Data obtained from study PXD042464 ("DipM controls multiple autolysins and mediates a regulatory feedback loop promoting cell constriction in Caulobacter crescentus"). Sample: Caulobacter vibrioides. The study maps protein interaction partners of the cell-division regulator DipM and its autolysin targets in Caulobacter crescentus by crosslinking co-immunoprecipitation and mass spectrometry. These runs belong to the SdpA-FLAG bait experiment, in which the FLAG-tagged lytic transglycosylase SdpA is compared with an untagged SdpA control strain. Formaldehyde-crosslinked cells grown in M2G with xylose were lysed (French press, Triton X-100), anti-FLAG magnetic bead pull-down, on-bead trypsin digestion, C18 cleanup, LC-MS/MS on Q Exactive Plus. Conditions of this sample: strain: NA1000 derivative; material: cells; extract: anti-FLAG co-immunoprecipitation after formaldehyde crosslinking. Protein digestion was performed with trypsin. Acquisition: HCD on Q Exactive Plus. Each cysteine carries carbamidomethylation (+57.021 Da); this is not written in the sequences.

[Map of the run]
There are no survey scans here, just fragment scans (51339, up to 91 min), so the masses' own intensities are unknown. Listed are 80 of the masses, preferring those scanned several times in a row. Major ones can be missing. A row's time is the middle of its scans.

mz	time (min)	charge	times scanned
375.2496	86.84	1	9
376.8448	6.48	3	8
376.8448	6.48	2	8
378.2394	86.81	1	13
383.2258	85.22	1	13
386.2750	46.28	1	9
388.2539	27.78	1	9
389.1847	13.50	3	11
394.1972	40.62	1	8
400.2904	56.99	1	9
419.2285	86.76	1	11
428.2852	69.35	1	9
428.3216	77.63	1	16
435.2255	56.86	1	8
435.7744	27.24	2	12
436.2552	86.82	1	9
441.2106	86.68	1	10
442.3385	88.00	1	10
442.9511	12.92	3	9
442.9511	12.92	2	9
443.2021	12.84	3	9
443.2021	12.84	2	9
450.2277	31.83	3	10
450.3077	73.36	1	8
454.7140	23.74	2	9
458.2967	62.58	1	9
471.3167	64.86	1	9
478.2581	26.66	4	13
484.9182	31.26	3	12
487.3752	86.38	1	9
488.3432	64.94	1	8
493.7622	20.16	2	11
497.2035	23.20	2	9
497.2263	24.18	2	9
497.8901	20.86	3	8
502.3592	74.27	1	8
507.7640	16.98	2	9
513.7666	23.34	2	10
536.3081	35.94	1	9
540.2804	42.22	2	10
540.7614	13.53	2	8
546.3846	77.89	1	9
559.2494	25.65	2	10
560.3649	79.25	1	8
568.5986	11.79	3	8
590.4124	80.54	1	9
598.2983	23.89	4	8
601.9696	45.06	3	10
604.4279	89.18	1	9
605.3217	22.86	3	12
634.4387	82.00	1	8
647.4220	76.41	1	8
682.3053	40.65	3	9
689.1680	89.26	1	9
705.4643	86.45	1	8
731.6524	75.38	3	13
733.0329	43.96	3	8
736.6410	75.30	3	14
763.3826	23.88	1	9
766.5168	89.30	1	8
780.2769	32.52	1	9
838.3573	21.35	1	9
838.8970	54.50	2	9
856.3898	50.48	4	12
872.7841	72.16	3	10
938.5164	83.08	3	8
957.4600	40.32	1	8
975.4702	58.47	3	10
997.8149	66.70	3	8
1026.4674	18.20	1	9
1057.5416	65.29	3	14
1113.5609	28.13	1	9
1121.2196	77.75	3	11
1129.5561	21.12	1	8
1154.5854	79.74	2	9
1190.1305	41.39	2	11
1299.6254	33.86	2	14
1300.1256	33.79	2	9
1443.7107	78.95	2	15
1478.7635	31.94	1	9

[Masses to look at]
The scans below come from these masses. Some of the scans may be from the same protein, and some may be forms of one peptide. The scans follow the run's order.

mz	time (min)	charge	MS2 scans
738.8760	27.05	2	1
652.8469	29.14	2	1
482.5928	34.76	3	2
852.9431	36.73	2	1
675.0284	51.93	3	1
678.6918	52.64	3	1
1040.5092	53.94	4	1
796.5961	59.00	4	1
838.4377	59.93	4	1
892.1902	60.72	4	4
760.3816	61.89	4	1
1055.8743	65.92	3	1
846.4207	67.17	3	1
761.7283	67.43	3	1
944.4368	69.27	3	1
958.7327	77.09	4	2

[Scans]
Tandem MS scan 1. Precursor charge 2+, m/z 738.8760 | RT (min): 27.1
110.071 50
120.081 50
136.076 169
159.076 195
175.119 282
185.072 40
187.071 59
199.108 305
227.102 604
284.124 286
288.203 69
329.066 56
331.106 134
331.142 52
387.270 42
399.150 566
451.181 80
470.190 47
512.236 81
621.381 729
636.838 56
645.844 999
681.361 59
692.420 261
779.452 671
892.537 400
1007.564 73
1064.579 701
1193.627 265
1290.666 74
Candidate peptides:
#1 DAPEGDLSAPHVIR, 0.99
From: Glutamate--tRNA ligase (gltX, Q9A721)
Ion assignments: 645.84: y_12++, 621.38: y_5+, 1064.58: y_10+, 779.45: y_7+, 227.10: internal PE, 399.15: internal PEGD, 892.54: y_8+, 199.11: internal PE-CO, 284.12: b_3+, 175.12: y_1+, 1193.63: y_11+, 692.42: y_6+, 159.08: a_2+, 512.24: internal PEGDL, 1290.67: y_12+, 1007.56: y_9+, 288.20: y_2+, 187.07: b_2+, 681.36: y_13++, 636.84: y_12-H2O++, 110.07: imm. H, 470.19: b_5+, 387.27: y_3+

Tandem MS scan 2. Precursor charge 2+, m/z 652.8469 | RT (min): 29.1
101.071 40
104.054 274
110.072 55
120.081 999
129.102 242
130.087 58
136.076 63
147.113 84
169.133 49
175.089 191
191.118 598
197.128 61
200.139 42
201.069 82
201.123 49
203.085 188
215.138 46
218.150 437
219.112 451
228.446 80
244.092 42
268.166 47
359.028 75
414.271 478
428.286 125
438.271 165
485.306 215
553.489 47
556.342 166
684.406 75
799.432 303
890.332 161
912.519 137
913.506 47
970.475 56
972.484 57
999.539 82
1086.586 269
Candidate peptides:
#1 FASSLDQAGPIAK, 0.99
From: Glutamyl-tRNA(Gln) amidotransferase subunit A (gatA, B8GZJ5)
Ion assignments: 120.08: imm. F, 191.12: a_2+, 219.11: b_2+, 218.15: y_2+, 799.43: y_8+, 1086.59: y_11+, 129.10: y_1-H2O+, 485.31: y_5+, 556.34: y_6+, 912.52: y_9+, 428.29: y_4+, 147.11: y_1+, 999.54: y_10+, 684.41: y_7+, 130.09: y_1-NH3+, 201.12: y_2-NH3+, 268.17: internal GPI, 244.09: internal DQ, 200.14: y_2-H2O+, 101.07: imm. Q

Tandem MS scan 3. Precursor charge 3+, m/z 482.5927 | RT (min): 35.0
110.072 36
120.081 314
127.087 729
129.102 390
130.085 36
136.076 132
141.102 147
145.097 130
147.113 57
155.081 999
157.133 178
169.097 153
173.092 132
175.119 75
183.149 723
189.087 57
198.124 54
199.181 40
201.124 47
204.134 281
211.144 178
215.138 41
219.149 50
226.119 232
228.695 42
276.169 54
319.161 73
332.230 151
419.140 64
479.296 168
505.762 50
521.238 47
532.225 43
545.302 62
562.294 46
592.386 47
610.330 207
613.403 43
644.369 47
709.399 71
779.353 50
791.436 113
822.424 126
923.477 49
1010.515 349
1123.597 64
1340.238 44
Candidate peptides:
#1 GPAPISTDDIFKGK, 0.99
From: Glutathione-dependent peroxiredoxin (CCNA_03505, A0A0H3CD91)
Ion assignments: 155.08: b_2+, 127.09: a_2+, 183.15: internal PI-CO, 129.10: y_1-H2O+, 1010.52: y_9+, 120.08: imm. F, 204.13: y_2+, 226.12: b_3+, 211.14: internal PI, 479.30: y_4+, 169.10: internal PA, 332.23: y_3+, 141.10: internal PA-CO, 822.42: y_7+, 419.14: internal STDD, 1123.60: y_10+, 147.11: y_1+, 189.09: internal ST, 198.12: a_3+, 276.17: internal FK, 505.76: y_9++, 923.48: y_8+, 201.12: internal IS, 592.39: y_5+, 562.29: y_10++, 130.09: y_1-NH3+

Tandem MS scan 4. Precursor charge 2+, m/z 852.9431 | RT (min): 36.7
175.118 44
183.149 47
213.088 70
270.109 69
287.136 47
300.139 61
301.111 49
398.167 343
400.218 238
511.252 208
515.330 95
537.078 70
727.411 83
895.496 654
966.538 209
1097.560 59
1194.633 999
Candidate peptides:
#1 LPDGQPMAPAPDVAVAR, 0.90
From: Transcriptional regulatory protein FlbD (flbD, P17899)
Ion assignments: 1194.63: y_12+, 895.50: y_9+, 398.17: internal PDGQ, 966.54: y_10+, 511.25: b_5+, 515.33: y_5+, 727.41: y_7+, 213.09: internal PD, 270.11: internal PDG, 300.14: internal PMA, 183.15: a_2+, 175.12: y_1+

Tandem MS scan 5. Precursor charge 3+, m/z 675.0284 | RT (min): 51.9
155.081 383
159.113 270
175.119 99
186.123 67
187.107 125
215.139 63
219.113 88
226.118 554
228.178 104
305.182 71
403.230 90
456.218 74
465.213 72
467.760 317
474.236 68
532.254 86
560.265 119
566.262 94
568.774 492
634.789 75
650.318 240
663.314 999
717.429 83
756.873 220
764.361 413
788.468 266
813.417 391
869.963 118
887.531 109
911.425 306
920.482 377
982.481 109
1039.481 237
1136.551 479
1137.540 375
Candidate peptides:
#1 GKTVALFAVPGAFTPTCSAK, 0.99
From: Glutathione-dependent peroxiredoxin (CCNA_03505, A0A0H3CD91)
Ion assignments: 663.31: y_6+, 226.12: internal PGA, 568.77: y_11++, 1136.55: y_11+, 764.36: y_7+, 155.08: internal PG, 911.43: y_8+, 788.47: b_8+, 1039.48: y_10+, 560.27: y_11-NH3++, 887.53: b_9+, 566.26: y_5+, 219.11: internal FA, 717.43: b_7+, 456.22: y_8++, 465.21: y_4+, 305.18: y_3+, 474.24: internal PGAFT, 186.12: b_2+

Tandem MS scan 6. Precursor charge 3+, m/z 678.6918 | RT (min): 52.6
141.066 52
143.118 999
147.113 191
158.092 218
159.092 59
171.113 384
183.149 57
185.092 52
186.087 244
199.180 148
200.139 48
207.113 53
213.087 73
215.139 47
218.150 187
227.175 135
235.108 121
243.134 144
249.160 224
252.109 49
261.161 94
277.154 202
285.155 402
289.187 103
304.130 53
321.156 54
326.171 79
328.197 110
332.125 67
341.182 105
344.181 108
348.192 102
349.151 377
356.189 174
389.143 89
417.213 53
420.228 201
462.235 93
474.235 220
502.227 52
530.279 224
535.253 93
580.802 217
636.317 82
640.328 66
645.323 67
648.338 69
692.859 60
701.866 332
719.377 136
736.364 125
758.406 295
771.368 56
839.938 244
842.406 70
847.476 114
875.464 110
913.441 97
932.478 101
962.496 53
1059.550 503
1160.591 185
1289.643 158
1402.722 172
Candidate peptides:
#1 GLNAYILETPDKAIDMAAK, 0.99
From: Glutamyl-tRNA(Gln) amidotransferase subunit A (gatA, B8GZJ5)
Ion assignments: 143.12: a_2+, 1059.55: y_10+, 285.16: b_3+, 171.11: b_2+, 349.15: internal NAY, 701.87: y_13++, 758.41: y_14++, 186.09: internal NA, 839.94: y_15++, 530.28: y_10++, 249.16: internal YI-CO, 158.09: internal NA-CO, 580.80: y_11++, 277.15: internal YI, 420.23: y_4+, 147.11: y_1+, 218.15: y_2+, 1160.59: y_11+, 356.19: b_4+, 1402.72: y_13+, 1289.64: y_12+, 199.18: internal IL-CO, 243.13: internal LE, 719.38: y_7+, 227.18: internal IL, 235.11: internal AY, 847.48: y_8+, 328.20: a_4+, 875.46: y_16++, 344.18: internal LET, 341.18: internal PDK, 289.19: y_3+, 348.19: internal AYI, 932.48: y_17++, 535.25: y_5+, 462.24: internal LNAY, 636.32: y_12-H2O++, 326.17: internal LET-H2O, 213.09: internal PD, 648.34: y_6+, 645.32: y_12++, 640.33: internal PDKAID, 692.86: y_13-H2O++, 962.50: y_9+, 207.11: internal AY-CO, 185.09: internal PD-CO, 502.23: b_5-NH3+, 200.14: y_2-H2O+, 215.14: internal LE-CO

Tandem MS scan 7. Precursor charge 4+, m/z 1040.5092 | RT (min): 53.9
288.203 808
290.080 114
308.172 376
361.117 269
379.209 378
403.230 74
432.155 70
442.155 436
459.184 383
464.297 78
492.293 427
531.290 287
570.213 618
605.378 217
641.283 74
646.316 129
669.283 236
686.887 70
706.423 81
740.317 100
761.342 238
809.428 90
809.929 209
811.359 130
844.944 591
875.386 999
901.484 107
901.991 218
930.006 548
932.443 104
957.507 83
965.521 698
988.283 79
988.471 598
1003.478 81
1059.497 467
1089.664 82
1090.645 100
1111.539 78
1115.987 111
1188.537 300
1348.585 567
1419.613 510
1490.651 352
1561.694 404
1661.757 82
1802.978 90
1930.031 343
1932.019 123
Candidate peptides:
#1 GHIAILTLNRPDAMNALGAPGDGDQVAAACEAINDDQDIR, 0.99
From: 3-hydroxybutyryl-CoA dehydratase (CCNA_02658, A0A0H3CCN9)
Ion assignments: 875.39: y_7+, 288.20: y_2+, 965.52: b_19++, 570.21: internal PGDGDQ, 988.47: y_8+, 844.94: b_16++, 1348.59: y_11+, 930.01: b_18++, 1419.61: y_12+, 1059.50: y_9+, 442.16: internal PGDGD, 492.29: b_5+, 1561.69: y_14+, 379.21: b_4+, 308.17: b_3+, 1490.65: y_13+, 1930.03: b_19+, 1188.54: y_10+, 531.29: y_4+, 361.12: internal ACE, 761.34: y_6+, 901.99: b_17++ isotope, 605.38: b_6+, 646.32: y_5+, 290.08: internal CE, 901.48: b_17++, 809.43: b_15++, 1089.66: b_10+, 1661.76: y_32-H2O++, 706.42: b_7+, 464.30: a_5+, 403.23: y_3+, 686.89: b_13++, 432.16: internal DAMN

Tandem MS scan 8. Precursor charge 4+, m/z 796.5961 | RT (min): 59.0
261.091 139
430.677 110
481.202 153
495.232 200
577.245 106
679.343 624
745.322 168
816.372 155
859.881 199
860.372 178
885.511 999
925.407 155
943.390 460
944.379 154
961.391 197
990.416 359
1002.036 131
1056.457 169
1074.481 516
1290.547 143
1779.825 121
Candidate peptides:
#1 HGQTASYDTLMEMSAAAQAIAHHTEDHME, 0.90
From: 3-hydroxybutyryl-CoA dehydratase (CCNA_02658, A0A0H3CCN9)
Ion assignments: 1074.48: b_10+, 943.39: b_9-H2O+, 495.23: b_5+, 859.88: y_16++, 961.39: b_9+, 1056.46: b_10-H2O+, 745.32: b_7+, 925.41: y_17++, 816.37: y_15++, 944.38: b_9-NH3+, 481.20: b_9++, 1290.55: y_11+, 261.09: y_2-H2O+, 430.68: b_8++

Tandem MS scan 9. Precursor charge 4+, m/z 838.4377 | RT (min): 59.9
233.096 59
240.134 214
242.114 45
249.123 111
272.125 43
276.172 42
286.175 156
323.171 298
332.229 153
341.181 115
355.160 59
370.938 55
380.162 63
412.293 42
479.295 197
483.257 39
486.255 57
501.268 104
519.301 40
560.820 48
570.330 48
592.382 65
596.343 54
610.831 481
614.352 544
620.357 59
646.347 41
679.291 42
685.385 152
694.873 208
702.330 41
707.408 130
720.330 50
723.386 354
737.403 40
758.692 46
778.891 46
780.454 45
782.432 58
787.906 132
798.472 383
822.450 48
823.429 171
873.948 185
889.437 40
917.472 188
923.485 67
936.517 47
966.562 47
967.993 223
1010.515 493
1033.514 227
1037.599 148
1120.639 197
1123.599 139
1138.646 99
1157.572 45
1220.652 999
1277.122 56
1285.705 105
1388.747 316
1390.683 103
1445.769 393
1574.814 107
Compared with scan 3, this peptide measures about 1904.97 Da heavier. Shared peaks include that scan's y_3+, y_4+, y_5+, y_8+, y_9+ and y_10+.
Candidate peptides:
#1 AIKVGDTLPAATFMTSTAEGPAPISTDDIFKGK, 0.99
From: Glutathione-dependent peroxiredoxin (CCNA_03505, A0A0H3CD91)
Ion assignments: 1220.65: y_11+, 1010.52: y_9+, 610.83: y_11++, 1445.77: y_14+, 798.47: b_8+, 723.39: y_14++, 1388.75: y_13+, 323.17: internal GPAP, 1033.51: y_20++, 967.99: y_19++, 240.13: internal PAA, 694.87: y_13++, 1120.64: b_12-H2O+, 479.30: y_4+, 917.47: y_18++, 873.95: y_17++, 823.43: y_16++, 332.23: y_3+, 685.39: b_7+, 1037.60: b_11+, 1123.60: y_10+, 787.91: y_15++, 707.41: y_6+, 341.18: internal PAAT, 249.12: internal TF, 1574.81: y_15+, 1285.71: b_13+, 1138.65: b_12+, 923.49: y_8+, 592.38: y_5+, 380.16: internal TFM, 355.16: internal AEGP, 233.10: internal MT, 1277.12: y_25++, 822.45: y_7+, 560.82: b_12-H2O++, 966.56: b_10+, 778.89: y_15-H2O++, 1157.57: y_22++, 780.45: b_8-H2O+, 272.13: internal VGD, 412.29: b_4+, 276.17: internal FK, 646.35: y_12++, 889.44: y_26+++, 519.30: b_11++

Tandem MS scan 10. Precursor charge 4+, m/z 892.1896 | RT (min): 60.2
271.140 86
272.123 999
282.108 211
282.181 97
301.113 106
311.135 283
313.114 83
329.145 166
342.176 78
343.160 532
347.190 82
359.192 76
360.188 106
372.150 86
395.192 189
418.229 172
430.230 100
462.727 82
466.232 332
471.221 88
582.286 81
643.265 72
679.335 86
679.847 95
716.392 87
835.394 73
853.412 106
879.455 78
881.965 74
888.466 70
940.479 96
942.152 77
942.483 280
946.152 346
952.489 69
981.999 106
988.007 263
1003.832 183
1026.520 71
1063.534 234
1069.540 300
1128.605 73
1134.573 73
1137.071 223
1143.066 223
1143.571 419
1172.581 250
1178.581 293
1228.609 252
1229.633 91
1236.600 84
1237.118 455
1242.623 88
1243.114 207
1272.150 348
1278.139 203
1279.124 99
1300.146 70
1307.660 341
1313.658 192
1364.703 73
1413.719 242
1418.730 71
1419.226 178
Candidate peptides: no reliable match

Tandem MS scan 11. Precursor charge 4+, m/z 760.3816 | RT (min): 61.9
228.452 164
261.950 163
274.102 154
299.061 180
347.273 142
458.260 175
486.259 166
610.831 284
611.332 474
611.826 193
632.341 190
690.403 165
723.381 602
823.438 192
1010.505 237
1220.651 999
Against scan 9, the neutral mass is about 312.22 Da lighter. The peaks in common include that scan's y_9+, y_11+, y_11++, y_14++ and y_16++. Moved by the same mass: scan 9's b_8+ to 486.26 (b_5+ here).
Candidate peptides:
#1 VGDTLPAATFMTSTAEGPAPISTDDIFKGK, 0.60
From: Glutathione-dependent peroxiredoxin (CCNA_03505, A0A0H3CD91), if the peptide is right
Ion assignments: 1220.65: y_11+, 723.38: y_14++, 610.83: y_11++, 1010.51: y_9+, 823.44: y_16++, 458.26: a_5+, 486.26: b_5+, 274.10: internal GDT

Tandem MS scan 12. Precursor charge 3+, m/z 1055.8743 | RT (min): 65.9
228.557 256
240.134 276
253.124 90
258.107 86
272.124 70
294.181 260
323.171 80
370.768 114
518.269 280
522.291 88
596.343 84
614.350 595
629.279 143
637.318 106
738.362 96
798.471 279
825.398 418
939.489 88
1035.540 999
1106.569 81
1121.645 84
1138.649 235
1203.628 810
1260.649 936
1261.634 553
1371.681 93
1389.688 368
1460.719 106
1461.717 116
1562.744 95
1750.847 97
Against scan 9, the neutral mass is about 185.12 Da lighter. The peaks in common include that scan's b_8+ and b_12+. Moved by the same mass: that scan's y_4+ to 294.18 (y_2+ here), y_6+ to 522.29 (y_4+ here), y_7+ to 637.32 (y_5+ here), y_8+ to 738.36 (y_6+ here), y_9+ to 825.40 (y_7+ here).
Candidate peptides:
#1 AIKVGDTLPAATFMTSTAEGPAPISTDDIFK, 0.90
From: Glutathione-dependent peroxiredoxin (CCNA_03505, A0A0H3CD91)
Ion assignments: 1035.54: y_9+, 1260.65: y_12+, 1203.63: y_11+, 825.40: y_7+, 1389.69: y_13+, 518.27: y_9++, 798.47: b_8+, 240.13: internal PAA, 294.18: y_2+, 1138.65: b_12+, 629.28: internal PISTDD, 1461.72: y_14+ isotope, 1460.72: y_14+, 637.32: y_5+, 738.36: y_6+, 1371.68: y_13-H2O+, 522.29: y_4+, 258.11: internal AEG, 1106.57: y_10+, 323.17: internal GPAP, 272.12: internal VGD

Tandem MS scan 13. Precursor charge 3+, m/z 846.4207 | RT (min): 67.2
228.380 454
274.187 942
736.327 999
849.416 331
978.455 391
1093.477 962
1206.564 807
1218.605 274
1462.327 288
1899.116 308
Candidate peptides:
#1 IGKFEEADGGTLLLDEISEMDVR, 0.90
From: Transcriptional regulatory protein FlbD (flbD, P17899)
Ion assignments: 736.33: y_6+, 1093.48: y_9+, 274.19: y_2+, 1206.56: y_10+, 978.46: y_8+, 849.42: y_7+, 1218.61: b_12+

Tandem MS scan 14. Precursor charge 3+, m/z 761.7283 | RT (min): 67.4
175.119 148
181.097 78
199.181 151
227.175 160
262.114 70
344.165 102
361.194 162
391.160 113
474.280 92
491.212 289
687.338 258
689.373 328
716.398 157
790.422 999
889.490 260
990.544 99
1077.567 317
Candidate peptides:
#1 ILENFVPTYESTVTSQLWR, 0.99
From: Glutamyl-tRNA(Gln) amidotransferase subunit A (gatA, B8GZJ5)
Ion assignments: 790.42: y_6+, 689.37: y_5+, 1077.57: b_9+, 491.21: internal PTYE, 889.49: y_7+, 361.19: y_2+, 227.18: b_2+, 716.40: b_6+, 199.18: a_2+, 175.12: y_1+, 391.16: internal ENF, 990.54: y_8+, 474.28: y_3+

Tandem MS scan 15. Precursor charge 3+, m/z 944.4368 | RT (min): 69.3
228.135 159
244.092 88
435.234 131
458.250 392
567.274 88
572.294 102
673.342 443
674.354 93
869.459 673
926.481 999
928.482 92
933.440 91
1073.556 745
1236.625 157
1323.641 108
Candidate peptides:
#1 LNLDQFAMGSSNETSYFGPVTNPWR, 0.90
From: Glutamyl-tRNA(Gln) amidotransferase subunit A (gatA, B8GZJ5)
Ion assignments: 926.48: y_8+, 1073.56: y_9+, 869.46: y_7+, 673.34: y_5+, 458.25: y_3+, 228.14: b_2+, 1236.63: y_10+, 435.23: y_7++, 1323.64: y_11+, 572.29: y_4+, 933.44: b_8+, 244.09: internal DQ, 567.27: b_5-NH3+

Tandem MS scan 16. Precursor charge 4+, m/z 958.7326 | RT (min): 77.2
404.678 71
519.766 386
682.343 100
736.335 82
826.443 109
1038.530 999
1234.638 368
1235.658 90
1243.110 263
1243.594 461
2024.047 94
Candidate peptides:
#1 TVEDAALLLTSMSGHDPKDSTSLDIPVPDFTQFVGK, 0.60
From: Glutamyl-tRNA(Gln) amidotransferase subunit A (gatA, B8GZJ5), if the peptide is right
Ion assignments: 1038.53: y_9+, 519.77: y_9++, 1234.64: y_11+, 1243.11: b_24++, 826.44: y_7+, 682.34: b_7-H2O+, 736.34: internal PDFTQF

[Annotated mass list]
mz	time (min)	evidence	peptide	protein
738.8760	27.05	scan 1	DAPEGDLSAPHVIR	gltX
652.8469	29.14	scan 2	FASSLDQAGPIAK	gatA
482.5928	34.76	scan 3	GPAPISTDDIFKGK	Glutathione-dependent peroxiredoxin (A0A0H3CD91)
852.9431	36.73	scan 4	LPDGQPMAPAPDVAVAR	flbD
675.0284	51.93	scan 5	GKTVALFAVPGAFTPTCSAK	Glutathione-dependent peroxiredoxin (A0A0H3CD91)
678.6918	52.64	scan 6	GLNAYILETPDKAIDMAAK	gatA
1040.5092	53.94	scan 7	GHIAILTLNRPDAMNALGAPGDGDQVAAACEAINDDQDIR	3-hydroxybutyryl-CoA dehydratase (A0A0H3CCN9)
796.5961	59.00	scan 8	HGQTASYDTLMEMSAAAQAIAHHTEDHME	3-hydroxybutyryl-CoA dehydratase (A0A0H3CCN9)
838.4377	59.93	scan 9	AIKVGDTLPAATFMTSTAEGPAPISTDDIFKGK	Glutathione-dependent peroxiredoxin (A0A0H3CD91)
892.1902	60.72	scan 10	not assigned	-
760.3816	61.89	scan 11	VGDTLPAATFMTSTAEGPAPISTDDIFKGK (uncertain)	Glutathione-dependent peroxiredoxin (A0A0H3CD91), if the peptide is right
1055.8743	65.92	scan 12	AIKVGDTLPAATFMTSTAEGPAPISTDDIFK	Glutathione-dependent peroxiredoxin (A0A0H3CD91)
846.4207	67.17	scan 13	IGKFEEADGGTLLLDEISEMDVR	flbD
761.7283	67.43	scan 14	ILENFVPTYESTVTSQLWR	gatA
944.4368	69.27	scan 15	LNLDQFAMGSSNETSYFGPVTNPWR	gatA
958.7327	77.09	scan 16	TVEDAALLLTSMSGHDPKDSTSLDIPVPDFTQFVGK (uncertain)	gatA, if the peptide is right

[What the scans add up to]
- Scans 2, 6, 14 and 15: 4 peptides of Glutamyl-tRNA(Gln) amidotransferase subunit A (gatA, B8GZJ5). These scans cover residues 38-56, 93-111, 120-144 and 209-221 of its 489 residues. Scan 16 may belong here too.
- Scans 3, 5, 9 and 12: 4 peptides of Glutathione-dependent peroxiredoxin (CCNA_03505, A0A0H3CD91). These scans cover residues 2-52 of its 160 residues. Scan 11 may belong here too.
- Scans 4 and 13: 2 peptides of Transcriptional regulatory protein FlbD (flbD, P17899). These scans cover residues 205-227 and 363-379 of its 455 residues.
- Scans 7 and 8: 2 peptides of 3-hydroxybutyryl-CoA dehydratase (CCNA_02658, A0A0H3CCN9). These scans cover residues 10-49 and 221-249 of its 265 residues.